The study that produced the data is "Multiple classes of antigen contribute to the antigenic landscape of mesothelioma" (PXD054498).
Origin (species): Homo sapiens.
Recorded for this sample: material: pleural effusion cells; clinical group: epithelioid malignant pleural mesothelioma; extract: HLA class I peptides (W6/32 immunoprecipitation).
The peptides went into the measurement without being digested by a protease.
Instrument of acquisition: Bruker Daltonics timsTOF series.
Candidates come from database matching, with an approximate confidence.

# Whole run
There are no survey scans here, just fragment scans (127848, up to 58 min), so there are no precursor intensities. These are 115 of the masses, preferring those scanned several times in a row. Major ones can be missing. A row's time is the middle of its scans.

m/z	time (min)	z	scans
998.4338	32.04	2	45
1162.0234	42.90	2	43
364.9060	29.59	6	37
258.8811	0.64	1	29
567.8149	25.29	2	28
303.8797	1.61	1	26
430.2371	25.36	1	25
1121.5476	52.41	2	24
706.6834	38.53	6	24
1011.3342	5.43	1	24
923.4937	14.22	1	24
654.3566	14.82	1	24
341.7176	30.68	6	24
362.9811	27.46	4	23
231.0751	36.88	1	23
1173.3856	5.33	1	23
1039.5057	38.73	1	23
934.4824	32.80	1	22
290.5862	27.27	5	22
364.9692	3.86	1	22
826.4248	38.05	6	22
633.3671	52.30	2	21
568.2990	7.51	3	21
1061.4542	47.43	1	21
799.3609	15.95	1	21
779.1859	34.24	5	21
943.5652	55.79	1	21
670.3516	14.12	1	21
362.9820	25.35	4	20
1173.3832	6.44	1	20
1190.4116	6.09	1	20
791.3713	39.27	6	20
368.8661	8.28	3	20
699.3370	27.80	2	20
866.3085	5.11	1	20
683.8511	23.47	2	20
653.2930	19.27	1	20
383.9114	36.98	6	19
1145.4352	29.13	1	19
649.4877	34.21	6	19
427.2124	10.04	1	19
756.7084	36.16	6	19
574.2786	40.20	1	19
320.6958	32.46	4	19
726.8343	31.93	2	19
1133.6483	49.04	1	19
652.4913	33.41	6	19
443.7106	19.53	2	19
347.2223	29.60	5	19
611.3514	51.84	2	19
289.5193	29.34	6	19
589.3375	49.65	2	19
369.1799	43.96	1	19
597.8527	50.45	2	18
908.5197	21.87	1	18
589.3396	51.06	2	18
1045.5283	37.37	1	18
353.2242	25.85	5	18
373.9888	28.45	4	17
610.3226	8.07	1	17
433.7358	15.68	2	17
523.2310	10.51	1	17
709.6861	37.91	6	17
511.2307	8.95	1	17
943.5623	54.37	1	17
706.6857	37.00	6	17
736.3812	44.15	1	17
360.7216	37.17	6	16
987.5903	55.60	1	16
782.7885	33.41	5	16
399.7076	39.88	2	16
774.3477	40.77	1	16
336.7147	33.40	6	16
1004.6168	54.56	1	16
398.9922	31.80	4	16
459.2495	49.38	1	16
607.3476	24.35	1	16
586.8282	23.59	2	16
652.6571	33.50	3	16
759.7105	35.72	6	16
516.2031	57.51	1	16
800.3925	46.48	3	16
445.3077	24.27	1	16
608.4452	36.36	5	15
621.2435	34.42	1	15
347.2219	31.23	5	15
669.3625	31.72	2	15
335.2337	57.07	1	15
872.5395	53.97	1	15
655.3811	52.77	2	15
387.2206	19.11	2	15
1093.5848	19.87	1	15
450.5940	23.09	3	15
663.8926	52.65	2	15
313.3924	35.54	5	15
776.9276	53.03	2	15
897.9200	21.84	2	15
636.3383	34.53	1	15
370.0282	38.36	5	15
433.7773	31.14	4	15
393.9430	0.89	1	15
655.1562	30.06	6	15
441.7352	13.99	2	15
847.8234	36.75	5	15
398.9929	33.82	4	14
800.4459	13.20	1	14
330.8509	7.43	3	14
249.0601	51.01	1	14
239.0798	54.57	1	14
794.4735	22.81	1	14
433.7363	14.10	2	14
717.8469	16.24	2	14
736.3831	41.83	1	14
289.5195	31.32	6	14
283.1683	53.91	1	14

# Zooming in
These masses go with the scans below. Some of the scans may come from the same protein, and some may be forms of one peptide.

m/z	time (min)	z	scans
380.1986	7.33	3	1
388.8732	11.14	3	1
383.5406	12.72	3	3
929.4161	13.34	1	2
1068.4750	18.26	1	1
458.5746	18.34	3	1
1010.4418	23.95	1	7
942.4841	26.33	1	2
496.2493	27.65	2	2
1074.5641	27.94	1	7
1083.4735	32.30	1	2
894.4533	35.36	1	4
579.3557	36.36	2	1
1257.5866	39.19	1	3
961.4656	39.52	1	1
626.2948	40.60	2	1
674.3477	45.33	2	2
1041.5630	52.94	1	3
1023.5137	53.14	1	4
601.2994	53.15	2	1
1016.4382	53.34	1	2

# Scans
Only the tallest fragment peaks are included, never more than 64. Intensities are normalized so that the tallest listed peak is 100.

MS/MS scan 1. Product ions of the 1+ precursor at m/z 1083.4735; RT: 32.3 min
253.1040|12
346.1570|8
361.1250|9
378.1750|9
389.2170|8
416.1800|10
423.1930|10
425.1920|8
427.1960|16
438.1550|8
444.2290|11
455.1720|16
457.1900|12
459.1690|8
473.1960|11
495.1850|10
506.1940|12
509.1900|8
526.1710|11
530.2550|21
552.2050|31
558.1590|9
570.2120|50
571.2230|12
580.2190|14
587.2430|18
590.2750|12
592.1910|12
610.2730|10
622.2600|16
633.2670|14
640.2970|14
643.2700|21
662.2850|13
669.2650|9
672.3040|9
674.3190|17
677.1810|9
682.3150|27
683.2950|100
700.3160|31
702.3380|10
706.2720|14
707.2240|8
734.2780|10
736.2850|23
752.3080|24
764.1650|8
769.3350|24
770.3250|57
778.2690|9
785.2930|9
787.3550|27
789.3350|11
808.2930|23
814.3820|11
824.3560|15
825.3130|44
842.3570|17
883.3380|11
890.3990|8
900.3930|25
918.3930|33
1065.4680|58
Ions assigned: b4+ at 473.1960 | b5+ +N at 587.2430 | b6+ +L at 700.3160 | b7+ +S at 787.3550 | b8+ +M at 918.3930 | b5-NH3+ at 570.2120 | b6-H2O+ at 682.3150 | b6-NH3+ at 683.2950 | b7-H2O+ at 769.3350 | b7-NH3+ at 770.3250 | b8-H2O+ at 900.3930 | a8+ at 890.3990 | precursor-H2O+ at 1065.4680 | b5-NH3+ isotope at 571.2230
Ranking:
- QESQNLSMF | 99%
Protein: Cytoplasmic FMR1-interacting protein 1 (CYFIP1, Q7L576) (or a close relative)

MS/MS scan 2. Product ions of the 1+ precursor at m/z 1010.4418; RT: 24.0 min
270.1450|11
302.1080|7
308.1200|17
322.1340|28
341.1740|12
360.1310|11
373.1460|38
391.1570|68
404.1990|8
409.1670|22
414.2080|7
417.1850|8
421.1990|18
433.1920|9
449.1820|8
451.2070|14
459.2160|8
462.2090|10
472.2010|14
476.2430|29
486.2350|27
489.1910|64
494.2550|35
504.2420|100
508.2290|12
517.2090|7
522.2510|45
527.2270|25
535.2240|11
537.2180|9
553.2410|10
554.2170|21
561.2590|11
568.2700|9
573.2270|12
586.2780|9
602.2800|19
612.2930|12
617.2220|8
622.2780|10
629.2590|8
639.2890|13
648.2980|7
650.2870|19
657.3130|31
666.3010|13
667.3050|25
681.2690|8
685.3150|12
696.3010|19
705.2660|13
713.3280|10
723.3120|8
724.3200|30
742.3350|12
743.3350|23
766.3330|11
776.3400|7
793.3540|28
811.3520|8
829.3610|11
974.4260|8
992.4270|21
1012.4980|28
Ions assigned: y4+ at 489.1910 | y5+ +I at 602.2800 | y7+ +SS at 776.3400 | b3+ +AYS at 322.1340 | b4+ +S at 409.1670 | b5+ +I at 522.2510 | b6+ +Y at 685.3150 | b7+ +G at 742.3350 | b8+ +S at 829.3610 | y3-H2O+ at 308.1200 | b4-H2O+ at 391.1570 | b5-H2O+ at 504.2420 | b6-H2O+ at 667.3050 | b7-H2O+ at 724.3200 | b8-H2O+ at 811.3520 | a5+ at 494.2550 | a6+ at 657.3130 | precursor-H2O+ at 992.4270 | internal-SIYG at 421.1990
Ranking:
- AYSSIYGSY | 99%
Protein: Cytoplasmic FMR1-interacting protein 1 (CYFIP1, Q7L576)

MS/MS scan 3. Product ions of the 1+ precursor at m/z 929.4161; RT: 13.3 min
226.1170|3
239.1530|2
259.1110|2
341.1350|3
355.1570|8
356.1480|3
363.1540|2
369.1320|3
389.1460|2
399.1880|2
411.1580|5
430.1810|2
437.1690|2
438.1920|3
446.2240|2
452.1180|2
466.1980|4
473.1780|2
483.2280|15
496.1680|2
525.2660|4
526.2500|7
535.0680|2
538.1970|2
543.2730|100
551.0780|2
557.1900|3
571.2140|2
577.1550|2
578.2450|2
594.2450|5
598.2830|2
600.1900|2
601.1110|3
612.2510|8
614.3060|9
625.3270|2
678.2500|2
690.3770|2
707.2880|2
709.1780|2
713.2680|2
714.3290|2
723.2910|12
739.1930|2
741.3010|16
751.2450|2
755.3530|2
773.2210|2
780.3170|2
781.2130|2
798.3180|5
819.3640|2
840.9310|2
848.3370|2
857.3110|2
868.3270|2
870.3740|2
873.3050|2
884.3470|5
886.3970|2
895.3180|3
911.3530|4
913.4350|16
Ions assigned: y4+ at 446.2240 | y5+ +P at 543.2730 | y6+ +A at 614.3060 | b6+ at 612.2510 | b7+ +E at 741.3010 | b8+ +G at 798.3180 | y5-H2O+ at 525.2660 | y5-NH3+ at 526.2500 | b4-H2O+ at 369.1320 | b5-H2O+ at 466.1980 | b6-H2O+ at 594.2450 | b7-H2O+ at 723.2910 | b8-H2O+ at 780.3170 | internal-PQ at 226.1170 | internal-PQE at 355.1570
Ranking:
- EEGAPQEGI | 99%
Protein: Alpha-synuclein (SNCA, P37840)

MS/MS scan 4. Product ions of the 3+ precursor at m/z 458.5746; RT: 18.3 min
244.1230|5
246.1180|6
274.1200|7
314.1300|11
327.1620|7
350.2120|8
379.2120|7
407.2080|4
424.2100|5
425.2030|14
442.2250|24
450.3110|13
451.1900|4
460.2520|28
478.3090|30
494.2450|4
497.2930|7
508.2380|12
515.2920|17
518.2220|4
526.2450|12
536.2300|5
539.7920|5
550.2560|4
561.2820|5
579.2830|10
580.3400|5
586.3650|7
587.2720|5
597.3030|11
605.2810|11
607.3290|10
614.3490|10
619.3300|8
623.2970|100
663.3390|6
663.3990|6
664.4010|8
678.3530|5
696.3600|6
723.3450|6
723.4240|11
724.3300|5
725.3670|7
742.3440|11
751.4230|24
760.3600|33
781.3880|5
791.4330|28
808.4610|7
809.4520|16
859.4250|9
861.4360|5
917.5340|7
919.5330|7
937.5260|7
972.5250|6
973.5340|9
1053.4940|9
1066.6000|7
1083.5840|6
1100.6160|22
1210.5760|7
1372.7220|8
Ions assigned: y3+ +DKY at 425.2030 | y4+ +T at 526.2450 | y5+ +P at 623.2970 | y6+ +H at 760.3600 | y7+ +V at 859.4250 | y8+ +L at 972.5250 | y9+ +K at 1100.6160 | b2+ +SW at 274.1200 | b4+ +KL at 515.2920 | b5+ +V at 614.3490 | b6+ +H at 751.4230 | y3-H2O+ at 407.2080 | y4-H2O+ at 508.2380 | y5-H2O+ at 605.2810 | y6-H2O+ at 742.3440 | y9-NH3+ at 1083.5840 | b4-H2O+ at 497.2930 | a2+ at 246.1180 | a5+ at 586.3650 | a6+ at 723.4240 | internal-PTD at 314.1300 | internal-LVH at 350.2120 | internal-PTDK at 442.2250 | internal-HPTD at 451.1900 | internal-KLVH at 478.3090
Ranking:
- SWKLVHPTDKY | 99%
Protein: Cytoplasmic FMR1-interacting protein 1 (CYFIP1, Q7L576)

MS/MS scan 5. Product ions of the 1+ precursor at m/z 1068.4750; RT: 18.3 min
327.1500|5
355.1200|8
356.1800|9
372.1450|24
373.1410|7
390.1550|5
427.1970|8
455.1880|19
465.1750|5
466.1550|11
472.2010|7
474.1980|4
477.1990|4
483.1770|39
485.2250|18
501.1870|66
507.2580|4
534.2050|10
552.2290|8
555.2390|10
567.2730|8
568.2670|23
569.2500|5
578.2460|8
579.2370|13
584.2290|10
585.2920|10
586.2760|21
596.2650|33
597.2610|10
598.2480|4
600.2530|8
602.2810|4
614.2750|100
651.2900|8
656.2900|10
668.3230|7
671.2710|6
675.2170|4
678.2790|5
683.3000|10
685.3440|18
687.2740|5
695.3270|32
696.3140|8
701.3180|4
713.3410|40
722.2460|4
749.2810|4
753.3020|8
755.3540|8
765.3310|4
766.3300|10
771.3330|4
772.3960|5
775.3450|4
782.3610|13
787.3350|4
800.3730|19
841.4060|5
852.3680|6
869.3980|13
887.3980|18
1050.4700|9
Ions assigned: b3+ +EEN at 373.1410 | b4+ +Q at 501.1870 | b5+ +I at 614.2750 | b6+ +V at 713.3410 | b7+ +S at 800.3730 | b8+ +S at 887.3980 | b4-H2O+ at 483.1770 | b5-H2O+ at 596.2650 | b5-NH3+ at 597.2610 | b6-H2O+ at 695.3270 | b6-NH3+ at 696.3140 | b7-H2O+ at 782.3610 | b8-H2O+ at 869.3980 | a5+ at 586.2760 | a6+ at 685.3440 | precursor-H2O+ at 1050.4700 | internal-ENQ at 372.1450 | internal-ENQI at 485.2250
Ranking:
- EENQIVSSY | 99%
Protein: Caspase recruitment domain-containing protein 8 (CARD8, Q9Y2G2)

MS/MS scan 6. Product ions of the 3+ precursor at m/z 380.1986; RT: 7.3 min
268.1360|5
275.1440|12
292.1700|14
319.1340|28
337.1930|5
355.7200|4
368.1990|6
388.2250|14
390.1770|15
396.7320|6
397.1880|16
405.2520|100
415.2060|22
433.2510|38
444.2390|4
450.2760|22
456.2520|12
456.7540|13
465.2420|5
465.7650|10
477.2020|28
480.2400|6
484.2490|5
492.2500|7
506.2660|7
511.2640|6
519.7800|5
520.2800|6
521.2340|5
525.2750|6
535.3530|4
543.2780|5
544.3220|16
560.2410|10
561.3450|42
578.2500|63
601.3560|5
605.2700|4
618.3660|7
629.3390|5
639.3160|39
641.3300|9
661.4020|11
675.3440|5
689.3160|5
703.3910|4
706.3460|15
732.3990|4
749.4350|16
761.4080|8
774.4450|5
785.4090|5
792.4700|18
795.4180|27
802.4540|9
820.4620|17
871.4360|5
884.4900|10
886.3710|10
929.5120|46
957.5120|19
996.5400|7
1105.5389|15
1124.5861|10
Ions assigned: y2+ +HY at 319.1340 | y3+ +A at 390.1770 | y4+ +S at 477.2020 | y5+ +T at 578.2500 | y6+ +K at 706.3460 | b3+ +RYI at 433.2510 | b4+ +K at 561.3450 | b6+ +TS at 749.4350 | b7+ +A at 820.4620 | b8+ +H at 957.5120 | y5-H2O+ at 560.2410 | y6-NH3+ at 689.3160 | b4-NH3+ at 544.3220 | b6-NH3+ at 732.3990 | b7-H2O+ at 802.4540 | a2+ at 292.1700 | a3+ at 405.2520 | a7+ at 792.4700 | a8+ at 929.5120
Ranking:
- RYIKTSAHY | 99%
Protein: Cytoplasmic FMR1-interacting protein 1 (CYFIP1, Q7L576) (or a close relative)

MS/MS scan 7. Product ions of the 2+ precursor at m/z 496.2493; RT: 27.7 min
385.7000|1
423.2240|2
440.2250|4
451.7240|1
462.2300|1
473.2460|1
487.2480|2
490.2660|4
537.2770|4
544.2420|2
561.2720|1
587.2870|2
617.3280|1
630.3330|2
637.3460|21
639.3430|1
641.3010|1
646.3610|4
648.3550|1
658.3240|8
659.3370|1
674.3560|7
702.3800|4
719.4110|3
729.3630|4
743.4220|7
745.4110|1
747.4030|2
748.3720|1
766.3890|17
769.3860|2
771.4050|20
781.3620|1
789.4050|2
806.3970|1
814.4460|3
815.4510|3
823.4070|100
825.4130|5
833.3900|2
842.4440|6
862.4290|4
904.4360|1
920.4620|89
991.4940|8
Ions assigned: y5+ at 637.3460 | y6+ +E at 766.3890 | y7+ +G at 823.4070 | y8+ +P at 920.4620 | b6+ at 658.3240 | b7+ +A at 729.3630 | b8+ +I at 842.4440 | y4-NH3+ at 473.2460 | y6-H2O+ at 748.3720 | y8-H2O++ at 451.7240 | b6-NH3+ at 641.3010 | b8-NH3+ at 825.4130 | a6+ at 630.3330 | a8+ at 814.4460 | precursor-H2O++ at 487.2480 | precursor+ at 991.4940 | internal-PGEFR at 587.2870 | b6+ isotope at 659.3370 | a8+ isotope at 815.4510
Ranking:
- APGEFRAIM | 99%
Protein: Double-stranded RNA-specific adenosine deaminase (ADAR, P55265)

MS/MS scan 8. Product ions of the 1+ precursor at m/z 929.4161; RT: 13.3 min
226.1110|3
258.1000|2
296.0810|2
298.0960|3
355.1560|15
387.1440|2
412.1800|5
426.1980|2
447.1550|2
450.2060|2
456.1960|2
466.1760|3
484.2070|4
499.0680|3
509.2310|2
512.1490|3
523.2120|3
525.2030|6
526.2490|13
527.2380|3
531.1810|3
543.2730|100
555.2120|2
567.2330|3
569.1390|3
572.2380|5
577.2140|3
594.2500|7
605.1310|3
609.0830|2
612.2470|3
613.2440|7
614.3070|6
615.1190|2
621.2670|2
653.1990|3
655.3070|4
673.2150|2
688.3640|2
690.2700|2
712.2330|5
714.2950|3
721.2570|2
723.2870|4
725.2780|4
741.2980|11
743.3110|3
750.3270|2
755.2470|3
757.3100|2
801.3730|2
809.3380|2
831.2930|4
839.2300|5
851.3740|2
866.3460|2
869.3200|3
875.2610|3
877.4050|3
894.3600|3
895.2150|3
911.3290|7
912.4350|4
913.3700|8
Same precursor as scan 3 and at about the same time. The peaks in common include scan 3's b6+, b7+, y5+ and y6+.
Ions assigned: y5+ at 543.2730 | y6+ +A at 614.3070 | b4+ at 387.1440 | b5+ +P at 484.2070 | b6+ +Q at 612.2470 | b7+ +E at 741.2980 | y5-NH3+ at 526.2490 | b5-H2O+ at 466.1760 | b6-H2O+ at 594.2500 | b7-H2O+ at 723.2870 | internal-PQE at 355.1560 | internal-PQEG at 412.1800 | internal-APQE at 426.1980
Ranking:
- EEGAPQEGI | 98%
Protein: Alpha-synuclein (SNCA, P37840)

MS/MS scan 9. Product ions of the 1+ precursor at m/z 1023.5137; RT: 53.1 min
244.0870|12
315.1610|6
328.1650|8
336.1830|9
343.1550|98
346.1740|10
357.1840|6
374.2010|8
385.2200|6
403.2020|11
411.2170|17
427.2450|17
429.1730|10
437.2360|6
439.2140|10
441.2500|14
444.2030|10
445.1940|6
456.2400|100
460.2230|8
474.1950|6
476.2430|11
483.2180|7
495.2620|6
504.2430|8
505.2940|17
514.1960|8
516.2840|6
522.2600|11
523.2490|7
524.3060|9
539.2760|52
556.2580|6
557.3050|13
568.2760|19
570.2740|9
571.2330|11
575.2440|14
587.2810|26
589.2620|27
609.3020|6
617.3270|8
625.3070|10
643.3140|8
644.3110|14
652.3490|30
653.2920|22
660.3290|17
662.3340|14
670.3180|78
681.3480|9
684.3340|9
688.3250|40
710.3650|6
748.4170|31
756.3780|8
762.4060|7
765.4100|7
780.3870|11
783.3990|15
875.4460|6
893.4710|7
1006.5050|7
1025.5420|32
Ions assigned: y3+ +IGF at 336.1830 | y4+ +T at 437.2360 | y5+ +M at 568.2760 | y6+ +I at 681.3480 | b2+ +NE at 244.0870 | b3+ +V at 343.1550 | b4+ +I at 456.2400 | b5+ +M at 587.2810 | b6+ +T at 688.3250 | y7-H2O+ at 762.4060 | b4-NH3+ at 439.2140 | b6-H2O+ at 670.3180 | b7-H2O+ at 783.3990 | a3+ at 315.1610 | a6+ at 660.3290 | precursor-NH3+ at 1006.5050 | internal-IMT-H2O at 328.1650 | internal-IMT at 346.1740 | internal-MTIG at 403.2020
Ranking:
- NEVIMTIGF | 99%
Protein: Translation initiation factor eIF2B subunit beta (EIF2B2, P49770)

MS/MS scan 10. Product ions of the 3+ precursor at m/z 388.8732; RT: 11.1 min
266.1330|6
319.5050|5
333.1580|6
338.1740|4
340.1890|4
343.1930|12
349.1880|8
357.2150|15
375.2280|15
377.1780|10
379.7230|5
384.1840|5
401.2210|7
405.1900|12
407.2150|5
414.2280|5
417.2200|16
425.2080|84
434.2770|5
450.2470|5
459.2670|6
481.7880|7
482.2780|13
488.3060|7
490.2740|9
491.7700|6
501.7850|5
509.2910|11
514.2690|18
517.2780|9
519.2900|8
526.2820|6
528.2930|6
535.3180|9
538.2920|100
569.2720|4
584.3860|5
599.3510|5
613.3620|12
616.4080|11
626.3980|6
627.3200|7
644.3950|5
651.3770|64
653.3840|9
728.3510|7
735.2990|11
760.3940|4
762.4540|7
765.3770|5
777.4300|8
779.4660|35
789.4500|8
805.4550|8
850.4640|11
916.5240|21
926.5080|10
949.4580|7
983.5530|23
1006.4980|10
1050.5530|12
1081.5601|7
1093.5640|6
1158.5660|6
Ions assigned: y2+ +RY at 338.1740 | y3+ +S at 425.2080 | y4+ +L at 538.2920 | y5+ +L at 651.3770 | y6+ +K at 779.4660 | y7+ +H at 916.5240 | y8++ +T at 509.2910 | b5+ at 627.3200 | b7++ +LS at 414.2280 | y6-NH3+ at 762.4540 | y7-NH3++ at 450.2470 | internal-LSR at 357.2150
Ranking:
- M(+15.99)THKLLSRY | 99%
Protein: Cytoplasmic FMR1-interacting protein 1 (CYFIP1, Q7L576)

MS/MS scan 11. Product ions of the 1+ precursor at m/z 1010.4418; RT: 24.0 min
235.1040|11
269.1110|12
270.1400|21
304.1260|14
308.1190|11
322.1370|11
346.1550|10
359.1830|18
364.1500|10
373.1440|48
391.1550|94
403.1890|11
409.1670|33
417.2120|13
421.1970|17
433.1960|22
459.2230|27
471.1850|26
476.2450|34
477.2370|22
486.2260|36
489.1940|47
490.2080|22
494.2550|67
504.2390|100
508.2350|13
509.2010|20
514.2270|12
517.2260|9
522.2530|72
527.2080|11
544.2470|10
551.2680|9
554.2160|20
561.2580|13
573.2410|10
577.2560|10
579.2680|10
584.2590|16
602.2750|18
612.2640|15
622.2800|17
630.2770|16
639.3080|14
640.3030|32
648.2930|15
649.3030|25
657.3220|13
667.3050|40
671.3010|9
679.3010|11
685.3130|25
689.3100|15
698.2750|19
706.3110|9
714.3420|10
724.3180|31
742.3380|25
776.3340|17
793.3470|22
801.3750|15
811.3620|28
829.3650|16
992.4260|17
Same precursor as scan 2 and at about the same time. The peaks in common include scan 2's b4+, b5+, b6+, b7+, b8+, y4+, y5+ and y7+.
Ions assigned: y2+ +SY at 269.1110 | y4+ +YG at 489.1940 | y5+ +I at 602.2750 | y6+ +S at 689.3100 | y7+ +S at 776.3340 | b2+ +AY at 235.1040 | b3+ +S at 322.1370 | b4+ +S at 409.1670 | b5+ +I at 522.2530 | b6+ +Y at 685.3130 | b7+ +G at 742.3380 | b8+ +S at 829.3650 | y3-H2O+ at 308.1190 | y4-H2O+ at 471.1850 | y5-H2O+ at 584.2590 | y6-H2O+ at 671.3010 | b4-H2O+ at 391.1550 | b5-H2O+ at 504.2390 | b6-H2O+ at 667.3050 | b7-H2O+ at 724.3180 | b8-H2O+ at 811.3620 | a5+ at 494.2550 | a6+ at 657.3220 | a7+ at 714.3420 | a8+ at 801.3750 | precursor-H2O+ at 992.4260
Ranking:
- AYSSIYGSY | 99%
Protein: Cytoplasmic FMR1-interacting protein 1 (CYFIP1, Q7L576)

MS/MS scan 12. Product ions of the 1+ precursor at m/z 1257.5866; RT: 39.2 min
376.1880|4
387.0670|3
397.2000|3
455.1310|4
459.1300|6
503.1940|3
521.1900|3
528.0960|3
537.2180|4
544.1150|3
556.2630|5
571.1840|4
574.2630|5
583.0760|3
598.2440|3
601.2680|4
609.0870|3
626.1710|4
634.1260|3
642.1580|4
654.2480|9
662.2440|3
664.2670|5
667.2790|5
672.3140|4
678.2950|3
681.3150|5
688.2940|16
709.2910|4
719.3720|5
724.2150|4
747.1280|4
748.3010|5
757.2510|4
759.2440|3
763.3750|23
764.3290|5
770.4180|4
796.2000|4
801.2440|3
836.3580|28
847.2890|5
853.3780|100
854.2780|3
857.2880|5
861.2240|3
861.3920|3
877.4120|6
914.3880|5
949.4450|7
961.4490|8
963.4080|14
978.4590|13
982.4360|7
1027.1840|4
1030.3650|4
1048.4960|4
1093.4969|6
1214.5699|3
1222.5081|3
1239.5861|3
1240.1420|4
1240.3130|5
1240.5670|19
Ions assigned: y7+ at 853.3780 | b6+ at 763.3750 | b7+ +N at 877.4120 | b8+ +T at 978.4590 | y7-NH3+ at 836.3580 | y8-H2O+ at 963.4080 | b8-NH3+ at 961.4490 | precursor-H2O+ at 1239.5861 | precursor-NH3+ at 1240.5670 | internal-PNFNT at 574.2630
Ranking:
- LYQPNFNTNF | 90%
Protein: Cytoplasmic FMR1-interacting protein 1 (CYFIP1, Q7L576)

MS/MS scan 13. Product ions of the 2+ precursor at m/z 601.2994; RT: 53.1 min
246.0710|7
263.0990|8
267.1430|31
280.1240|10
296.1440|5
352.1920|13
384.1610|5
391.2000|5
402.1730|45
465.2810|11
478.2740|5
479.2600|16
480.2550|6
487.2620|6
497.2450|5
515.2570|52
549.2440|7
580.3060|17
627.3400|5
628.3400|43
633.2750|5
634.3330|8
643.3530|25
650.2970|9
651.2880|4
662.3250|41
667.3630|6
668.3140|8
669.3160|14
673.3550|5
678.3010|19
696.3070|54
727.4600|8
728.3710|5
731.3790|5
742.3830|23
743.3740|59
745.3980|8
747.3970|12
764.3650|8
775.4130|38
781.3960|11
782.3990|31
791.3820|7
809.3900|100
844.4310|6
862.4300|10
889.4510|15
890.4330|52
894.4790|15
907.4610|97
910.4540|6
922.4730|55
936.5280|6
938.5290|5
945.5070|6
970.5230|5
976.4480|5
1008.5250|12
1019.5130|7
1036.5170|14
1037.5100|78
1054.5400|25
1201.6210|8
Ions assigned: y2+ +NF at 280.1240 | y5+ +HLI at 643.3530 | y7+ +YT at 907.4610 | b5+ at 696.3070 | b6+ +L at 809.3900 | b7+ +I at 922.4730 | b8+ +N at 1036.5170 | y2-NH3+ at 263.0990 | y7-H2O+ at 889.4510 | y7-NH3+ at 890.4330 | y8-NH3+ at 1037.5100 | b5-H2O+ at 678.3010 | b6-H2O+ at 791.3820 | a2+ at 267.1430 | a5+ at 668.3140 | a6+ at 781.3960 | a7+ at 894.4790 | a8+ at 1008.5250 | internal-THL at 352.1920 | internal-YTH-H2O at 384.1610 | internal-YTH at 402.1730 | internal-THLI at 465.2810 | internal-HLIN at 478.2740 | internal-YTHL at 515.2570 | internal-FYTH at 549.2440
Ranking:
- FFYTHLINF | 99%
Protein: Cytoplasmic FMR1-interacting protein 1 (CYFIP1, Q7L576)

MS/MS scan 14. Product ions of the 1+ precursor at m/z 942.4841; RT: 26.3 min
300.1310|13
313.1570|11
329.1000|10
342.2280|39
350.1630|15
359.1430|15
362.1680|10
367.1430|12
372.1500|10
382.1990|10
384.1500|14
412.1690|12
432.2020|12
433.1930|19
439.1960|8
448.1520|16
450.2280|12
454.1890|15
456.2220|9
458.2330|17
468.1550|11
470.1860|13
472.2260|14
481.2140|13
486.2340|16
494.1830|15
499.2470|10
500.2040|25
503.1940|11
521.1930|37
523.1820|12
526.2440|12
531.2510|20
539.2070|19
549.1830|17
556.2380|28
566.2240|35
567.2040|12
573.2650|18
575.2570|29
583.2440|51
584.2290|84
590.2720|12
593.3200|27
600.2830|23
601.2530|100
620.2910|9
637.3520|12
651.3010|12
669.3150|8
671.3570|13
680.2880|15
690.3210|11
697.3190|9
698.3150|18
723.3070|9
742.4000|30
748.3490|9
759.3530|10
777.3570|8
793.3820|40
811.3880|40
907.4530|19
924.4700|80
Ions assigned: y3+ +PLL at 342.2280 | y6+ +RED at 742.4000 | b4+ at 486.2340 | b5+ +D at 601.2530 | b6+ +P at 698.3150 | b7+ +L at 811.3880 | b5-H2O+ at 583.2440 | b5-NH3+ at 584.2290 | b6-H2O+ at 680.2880 | b7-H2O+ at 793.3820 | a4+ at 458.2330 | a5+ at 573.2650 | precursor-H2O+ at 924.4700
Ranking:
- EAREDPLL | 80%
- AENQGTPLL | 10%

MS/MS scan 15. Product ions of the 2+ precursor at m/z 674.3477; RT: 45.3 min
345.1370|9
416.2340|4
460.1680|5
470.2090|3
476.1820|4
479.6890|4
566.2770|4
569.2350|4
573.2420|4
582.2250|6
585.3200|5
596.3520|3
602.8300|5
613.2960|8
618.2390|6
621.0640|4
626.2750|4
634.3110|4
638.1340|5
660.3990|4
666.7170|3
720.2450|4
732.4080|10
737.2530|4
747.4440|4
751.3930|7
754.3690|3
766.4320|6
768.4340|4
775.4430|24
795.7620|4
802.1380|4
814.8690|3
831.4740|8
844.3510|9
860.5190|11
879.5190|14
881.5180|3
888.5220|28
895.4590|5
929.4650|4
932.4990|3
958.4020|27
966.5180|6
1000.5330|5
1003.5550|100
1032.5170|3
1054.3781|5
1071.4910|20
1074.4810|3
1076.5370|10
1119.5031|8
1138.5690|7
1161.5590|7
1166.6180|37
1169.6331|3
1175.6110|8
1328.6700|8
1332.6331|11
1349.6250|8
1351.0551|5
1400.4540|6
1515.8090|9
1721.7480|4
Ions assigned: y2+ +YY at 345.1370 | y3+ +D at 460.1680 | y4+ +L at 573.2420 | y7+ +RTV at 929.4650 | y8+ +F at 1076.5370 | y9+ +V at 1175.6110 | b7+ at 775.4430 | b8+ +L at 888.5220 | b9+ +D at 1003.5550 | b10+ +Y at 1166.6180 | a7+ at 747.4440 | a8+ at 860.5190
Ranking:
- ATVFRTVLDYY | 99%
Protein: BTB/POZ domain-containing protein KCTD20 (KCTD20, Q7Z5Y7)

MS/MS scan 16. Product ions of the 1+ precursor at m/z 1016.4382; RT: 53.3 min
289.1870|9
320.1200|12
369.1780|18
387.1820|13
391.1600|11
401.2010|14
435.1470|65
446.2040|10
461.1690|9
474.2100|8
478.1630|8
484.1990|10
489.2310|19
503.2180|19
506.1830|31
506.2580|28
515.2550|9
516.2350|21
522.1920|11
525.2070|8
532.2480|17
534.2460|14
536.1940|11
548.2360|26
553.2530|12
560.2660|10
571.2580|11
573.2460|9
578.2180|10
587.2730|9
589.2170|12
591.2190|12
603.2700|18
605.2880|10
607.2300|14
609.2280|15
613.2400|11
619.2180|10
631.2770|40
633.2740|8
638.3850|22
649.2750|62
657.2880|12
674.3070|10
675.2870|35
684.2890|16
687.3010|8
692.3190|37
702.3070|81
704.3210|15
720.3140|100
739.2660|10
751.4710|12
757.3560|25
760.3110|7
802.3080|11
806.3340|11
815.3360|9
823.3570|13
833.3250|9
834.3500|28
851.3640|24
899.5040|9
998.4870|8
Ions assigned: y6+ at 687.3010 | y7+ +D at 802.3080 | b4+ at 387.1820 | b5+ +F at 534.2460 | b6+ +D at 649.2750 | b7+ +A at 720.3140 | b8+ +M at 851.3640 | b4-H2O+ at 369.1780 | b5-H2O+ at 516.2350 | b6-H2O+ at 631.2770 | b7-H2O+ at 702.3070 | b8-H2O+ at 833.3250 | a5+ at 506.2580 | a7+ at 692.3190 | a8+ at 823.3570 | internal-DGF at 320.1200 | internal-GFDA at 391.1600 | internal-DGFD at 435.1470
Ranking:
- TLDGFDAMF | 98%
Protein: Cytoplasmic FMR1-interacting protein 1 (CYFIP1, Q7L576)

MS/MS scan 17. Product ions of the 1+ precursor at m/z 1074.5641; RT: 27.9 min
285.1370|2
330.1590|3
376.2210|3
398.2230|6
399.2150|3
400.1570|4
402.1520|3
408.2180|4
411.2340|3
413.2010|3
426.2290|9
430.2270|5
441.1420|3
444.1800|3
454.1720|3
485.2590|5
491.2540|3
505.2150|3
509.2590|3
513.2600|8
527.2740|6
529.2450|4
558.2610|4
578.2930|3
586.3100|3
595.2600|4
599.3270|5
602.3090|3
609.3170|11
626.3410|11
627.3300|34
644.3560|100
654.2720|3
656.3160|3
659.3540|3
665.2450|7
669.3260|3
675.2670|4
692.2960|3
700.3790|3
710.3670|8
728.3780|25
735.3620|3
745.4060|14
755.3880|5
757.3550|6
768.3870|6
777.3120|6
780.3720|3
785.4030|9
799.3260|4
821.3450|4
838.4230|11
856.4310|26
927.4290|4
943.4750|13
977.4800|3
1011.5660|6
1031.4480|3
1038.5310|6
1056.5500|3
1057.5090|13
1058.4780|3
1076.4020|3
Ions assigned: y7+ at 644.3560 | y8+ +T at 745.4060 | b3+ +TEV at 330.1590 | b6+ +TPV at 627.3300 | b7+ +T at 728.3780 | b8+ +G at 785.4030 | b9+ +A at 856.4310 | b10+ +S at 943.4750 | y5-H2O+ at 430.2270 | y7-H2O+ at 626.3410 | b6-H2O+ at 609.3170 | b7-H2O+ at 710.3670 | b9-H2O+ at 838.4230 | a6+ at 599.3270 | a7+ at 700.3790 | precursor-H2O+ at 1056.5500 | precursor-NH3+ at 1057.5090 | internal-TPVT at 399.2150 | internal-PVTGA at 426.2290 | internal-PVTGAS at 513.2600
Ranking:
- TEVTPVTGASL | 99%
Protein: Double-stranded RNA-specific adenosine deaminase (ADAR, P55265)

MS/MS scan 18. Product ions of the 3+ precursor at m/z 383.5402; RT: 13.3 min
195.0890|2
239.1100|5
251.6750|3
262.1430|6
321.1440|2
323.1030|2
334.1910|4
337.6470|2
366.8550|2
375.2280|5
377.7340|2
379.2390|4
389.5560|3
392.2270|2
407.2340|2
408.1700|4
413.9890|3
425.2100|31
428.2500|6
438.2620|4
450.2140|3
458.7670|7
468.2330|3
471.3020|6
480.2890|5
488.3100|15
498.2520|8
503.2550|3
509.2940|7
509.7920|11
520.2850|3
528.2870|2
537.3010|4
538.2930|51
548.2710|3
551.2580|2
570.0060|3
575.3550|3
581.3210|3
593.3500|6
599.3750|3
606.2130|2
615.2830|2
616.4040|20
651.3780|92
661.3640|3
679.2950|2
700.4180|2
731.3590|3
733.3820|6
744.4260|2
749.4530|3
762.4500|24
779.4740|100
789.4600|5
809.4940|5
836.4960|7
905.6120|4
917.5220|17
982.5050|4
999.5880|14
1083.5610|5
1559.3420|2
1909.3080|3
Compared with scan 10, the neutral mass is about 16.00 Da lighter. Recurring here: scan 10's y3+, y4+, y5+, y6+ and y8++.
Ions assigned: y3+ +SRY at 425.2100 | y4+ +L at 538.2930 | y5+ +L at 651.3780 | y6+ +K at 779.4740 | y7++ +H at 458.7670 | y8++ +T at 509.2940 | b4+ at 498.2520 | y4-H2O+ at 520.2850 | y6-NH3+ at 762.4500 | y8-H2O+ at 999.5880 | internal-TH at 239.1100 | internal-HKL at 379.2390 | internal-THKL at 480.2890
Ranking:
- MTHKLLSRY | 99%
Protein: Cytoplasmic FMR1-interacting protein 1 (CYFIP1, Q7L576)

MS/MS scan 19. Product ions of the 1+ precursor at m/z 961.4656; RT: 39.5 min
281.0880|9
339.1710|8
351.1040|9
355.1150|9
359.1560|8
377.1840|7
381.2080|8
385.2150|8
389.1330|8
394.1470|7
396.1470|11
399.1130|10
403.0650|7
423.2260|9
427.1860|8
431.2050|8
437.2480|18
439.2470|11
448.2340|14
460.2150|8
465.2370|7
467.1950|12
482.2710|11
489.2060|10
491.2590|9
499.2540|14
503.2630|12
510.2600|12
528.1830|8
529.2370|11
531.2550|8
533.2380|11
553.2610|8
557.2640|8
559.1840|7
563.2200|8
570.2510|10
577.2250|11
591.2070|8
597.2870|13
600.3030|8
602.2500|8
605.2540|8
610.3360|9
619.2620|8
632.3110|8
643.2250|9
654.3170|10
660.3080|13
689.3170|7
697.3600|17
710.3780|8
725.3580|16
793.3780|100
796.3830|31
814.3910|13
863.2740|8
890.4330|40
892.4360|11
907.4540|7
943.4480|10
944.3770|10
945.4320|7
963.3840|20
Ions assigned: y8+ at 793.3780 | y9+ +P at 890.4330 | b5+ at 510.2600 | b6+ +S at 597.2870 | b7+ +G at 654.3170 | b8+ +A at 725.3580 | b9+ +A at 796.3830 | a5+ at 482.2710 | a8+ at 697.3600 | precursor-H2O+ at 943.4480 | internal-PFSGA at 460.2150 | internal-PFSGAA at 531.2550 | internal-PPFSGA at 557.2640
Ranking:
- APPPFSGAAF | 99%
Protein: Caspase recruitment domain-containing protein 8 (CARD8, Q9Y2G2)

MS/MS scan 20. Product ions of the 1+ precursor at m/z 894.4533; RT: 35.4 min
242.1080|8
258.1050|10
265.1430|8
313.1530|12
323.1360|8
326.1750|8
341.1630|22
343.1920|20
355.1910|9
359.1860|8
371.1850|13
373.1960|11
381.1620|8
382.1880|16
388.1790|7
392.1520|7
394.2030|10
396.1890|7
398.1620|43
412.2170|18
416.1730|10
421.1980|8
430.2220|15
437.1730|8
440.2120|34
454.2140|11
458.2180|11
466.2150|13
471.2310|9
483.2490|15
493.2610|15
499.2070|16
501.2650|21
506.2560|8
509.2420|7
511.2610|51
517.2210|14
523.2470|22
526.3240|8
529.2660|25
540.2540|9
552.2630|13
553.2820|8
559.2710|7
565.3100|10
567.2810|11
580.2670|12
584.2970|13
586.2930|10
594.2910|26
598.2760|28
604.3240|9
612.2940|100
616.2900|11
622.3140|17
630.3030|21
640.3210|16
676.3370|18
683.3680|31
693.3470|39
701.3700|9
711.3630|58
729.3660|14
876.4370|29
Ions assigned: b3+ +AEG at 258.1050 | b4+ +I at 371.1850 | b5+ +S at 458.2180 | b7+ +AT at 630.3030 | b8+ +V at 729.3660 | y5-H2O+ at 506.2560 | b5-H2O+ at 440.2120 | b7-H2O+ at 612.2940 | b8-H2O+ at 711.3630 | a4+ at 343.1920 | a5+ at 430.2220 | a8+ at 701.3700 | precursor-H2O+ at 876.4370 | internal-SATV at 359.1860
Ranking:
- AEGISATVF | 99%
Protein: BTB/POZ domain-containing protein KCTD20 (KCTD20, Q7Z5Y7)

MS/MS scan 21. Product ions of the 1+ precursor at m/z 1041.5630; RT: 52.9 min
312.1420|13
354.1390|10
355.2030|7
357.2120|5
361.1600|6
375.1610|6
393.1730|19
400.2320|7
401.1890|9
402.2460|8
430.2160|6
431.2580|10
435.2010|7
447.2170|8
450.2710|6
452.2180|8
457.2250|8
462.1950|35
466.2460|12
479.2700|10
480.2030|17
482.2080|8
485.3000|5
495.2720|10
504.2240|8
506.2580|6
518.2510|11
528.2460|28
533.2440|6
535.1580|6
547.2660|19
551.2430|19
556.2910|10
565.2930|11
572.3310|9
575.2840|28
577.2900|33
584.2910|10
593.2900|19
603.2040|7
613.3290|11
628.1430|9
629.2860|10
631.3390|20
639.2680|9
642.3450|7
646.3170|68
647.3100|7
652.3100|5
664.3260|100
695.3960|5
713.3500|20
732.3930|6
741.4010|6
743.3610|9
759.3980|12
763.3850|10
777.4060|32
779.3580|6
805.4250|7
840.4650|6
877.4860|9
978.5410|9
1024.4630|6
Ions assigned: b3+ +TYQ at 393.1730 | b4+ +S at 480.2030 | b5+ +I at 593.2900 | b6+ +A at 664.3260 | b7+ +I at 777.4060 | y4-H2O+ at 431.2580 | b4-H2O+ at 462.1950 | b5-H2O+ at 575.2840 | b6-H2O+ at 646.3170 | b7-H2O+ at 759.3980 | a5+ at 565.2930 | b6-H2O+ isotope at 647.3100
Ranking:
- TYQSIAIVF | 95%
Protein: Rho GTPase-activating protein 12 (ARHGAP12, Q8IWW6)

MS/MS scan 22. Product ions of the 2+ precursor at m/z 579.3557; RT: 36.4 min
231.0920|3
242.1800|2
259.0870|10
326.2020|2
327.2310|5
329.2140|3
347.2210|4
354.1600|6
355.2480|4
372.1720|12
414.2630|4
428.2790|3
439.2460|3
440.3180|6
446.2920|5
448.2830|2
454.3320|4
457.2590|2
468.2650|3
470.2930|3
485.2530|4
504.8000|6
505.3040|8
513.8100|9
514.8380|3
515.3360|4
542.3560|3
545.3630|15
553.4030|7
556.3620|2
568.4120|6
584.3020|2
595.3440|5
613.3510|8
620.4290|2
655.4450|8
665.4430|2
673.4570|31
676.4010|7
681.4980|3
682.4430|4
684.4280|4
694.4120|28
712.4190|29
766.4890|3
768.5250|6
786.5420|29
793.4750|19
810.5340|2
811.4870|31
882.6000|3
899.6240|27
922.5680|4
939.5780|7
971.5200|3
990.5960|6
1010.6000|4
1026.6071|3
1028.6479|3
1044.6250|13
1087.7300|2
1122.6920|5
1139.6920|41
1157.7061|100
Ions assigned: y3+ +KSL at 347.2210 | y4+ +V at 446.2920 | y5+ +V at 545.3630 | y6+ +K at 673.4570 | y7+ +L at 786.5420 | y8+ +L at 899.6240 | y9+ +E at 1028.6479 | y9++ at 514.8380 | b2+ +EE at 259.0870 | b3+ +L at 372.1720 | b4+ +L at 485.2530 | b5+ +K at 613.3510 | b6+ +V at 712.4190 | b7+ +V at 811.4870 | b8+ +K at 939.5780 | b8++ at 470.2930 | b9+ +S at 1026.6071 | b9++ at 513.8100 | y3-H2O+ at 329.2140 | y4-H2O+ at 428.2790 | y6-H2O+ at 655.4450 | y7-H2O+ at 768.5250 | y8-NH3+ at 882.6000 | b3-H2O+ at 354.1600 | b5-H2O+ at 595.3440 | b6-H2O+ at 694.4120 | b7-H2O+ at 793.4750 | b8-NH3+ at 922.5680 | b9-H2O++ at 504.8000 | b9-NH3++ at 505.3040 | a2+ at 231.0920 | a4+ at 457.2590 | a6+ at 684.4280 | precursor+ at 1157.7061 | internal-LK at 242.1800 | internal-KVV at 327.2310 | internal-VVKS at 414.2630 | internal-LKVV at 440.3180 | internal-LLKV at 454.3320
Ranking:
- EELLKVVKSL | 99%
Protein: Cytoplasmic FMR1-interacting protein 1 (CYFIP1, Q7L576)

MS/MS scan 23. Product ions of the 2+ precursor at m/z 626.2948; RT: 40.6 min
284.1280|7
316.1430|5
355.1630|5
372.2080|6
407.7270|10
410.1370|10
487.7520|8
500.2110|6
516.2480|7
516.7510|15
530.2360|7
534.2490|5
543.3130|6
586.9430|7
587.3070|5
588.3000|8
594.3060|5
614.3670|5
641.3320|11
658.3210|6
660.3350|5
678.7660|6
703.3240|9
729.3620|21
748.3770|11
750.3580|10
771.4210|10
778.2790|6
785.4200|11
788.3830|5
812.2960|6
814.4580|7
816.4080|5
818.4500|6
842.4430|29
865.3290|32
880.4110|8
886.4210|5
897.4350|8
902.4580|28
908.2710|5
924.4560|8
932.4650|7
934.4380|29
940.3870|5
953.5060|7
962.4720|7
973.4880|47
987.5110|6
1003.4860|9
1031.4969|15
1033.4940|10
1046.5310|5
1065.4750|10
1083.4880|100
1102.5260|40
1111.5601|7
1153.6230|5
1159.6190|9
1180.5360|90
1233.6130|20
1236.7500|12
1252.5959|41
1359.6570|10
Relative to scan 7, this peptide measures about 260.09 Da heavier. Recurring here: that scan's b6+, b7+ and b8+. Moved by the same mass: scan 7's y5+ to 897.4350 (y7+ here), y7+ to 1083.4880 (y9+ here), y8+ to 1180.5360 (y10+ here).
Ions assigned: y3+ +MEM at 410.1370 | y6+ +RAI at 750.3580 | y7+ +F at 897.4350 | y9+ +GE at 1083.4880 | y10+ +P at 1180.5360 | b4+ at 355.1630 | b6+ +FR at 658.3210 | b7+ +A at 729.3620 | b8+ +I at 842.4430 | b9+ +M at 973.4880 | b10+ +E at 1102.5260 | y7-NH3+ at 880.4110 | y9-H2O+ at 1065.4750 | a8+ at 814.4580
Ranking:
- APGEFRAIMEM | 99%
Protein: Double-stranded RNA-specific adenosine deaminase (ADAR, P55265)

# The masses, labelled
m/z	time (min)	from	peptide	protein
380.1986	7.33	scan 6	RYIKTSAHY	CYFIP1 (or a close relative)
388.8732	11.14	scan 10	M(+15.99)THKLLSRY	CYFIP1
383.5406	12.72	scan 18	MTHKLLSRY	CYFIP1
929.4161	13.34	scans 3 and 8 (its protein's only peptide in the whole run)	EEGAPQEGI	SNCA (rests on one peptide)
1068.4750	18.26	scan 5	EENQIVSSY	CARD8
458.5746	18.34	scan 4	SWKLVHPTDKY	CYFIP1
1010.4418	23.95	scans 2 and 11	AYSSIYGSY	CYFIP1
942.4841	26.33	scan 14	EAREDPLL (uncertain)	-
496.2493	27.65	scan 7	APGEFRAIM	ADAR
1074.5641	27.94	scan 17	TEVTPVTGASL	ADAR
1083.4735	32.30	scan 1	QESQNLSMF	CYFIP1 (or a close relative)
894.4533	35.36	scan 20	AEGISATVF	KCTD20
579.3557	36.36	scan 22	EELLKVVKSL	CYFIP1
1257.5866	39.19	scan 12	LYQPNFNTNF	CYFIP1
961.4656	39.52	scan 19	APPPFSGAAF	CARD8
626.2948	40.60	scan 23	APGEFRAIMEM	ADAR
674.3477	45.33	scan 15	ATVFRTVLDYY	KCTD20
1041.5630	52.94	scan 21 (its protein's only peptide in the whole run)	TYQSIAIVF	ARHGAP12 (rests on one peptide)
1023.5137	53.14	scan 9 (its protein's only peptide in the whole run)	NEVIMTIGF	EIF2B2 (rests on one peptide)
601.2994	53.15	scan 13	FFYTHLINF	CYFIP1
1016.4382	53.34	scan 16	TLDGFDAMF	CYFIP1

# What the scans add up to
- Scans 1, 2, 4, 6, 10, 11, 12, 13, 16, 18 and 22: 9 peptides of Cytoplasmic FMR1-interacting protein 1 (CYFIP1, Q7L576). These scans cover residues 37-46, 205-213, 317-325, 413-423, 600-608, 807-815, 817-825, 897-905 and 931-940 of its 1253 residues. 2 of the peptides could also come from a close relative.
- Scans 5 and 19: 2 peptides of Caspase recruitment domain-containing protein 8 (CARD8, Q9Y2G2). These scans cover residues 136-144 and 444-453 of its 537 residues.
- Scans 7, 17 and 23: 3 peptides of Double-stranded RNA-specific adenosine deaminase (ADAR, P55265). These scans cover residues 469-479 and 805-815 of its 1226 residues.
- Scans 15 and 20: 2 peptides of BTB/POZ domain-containing protein KCTD20 (KCTD20, Q7Z5Y7). These scans cover residues 167-182 of its 419 residues.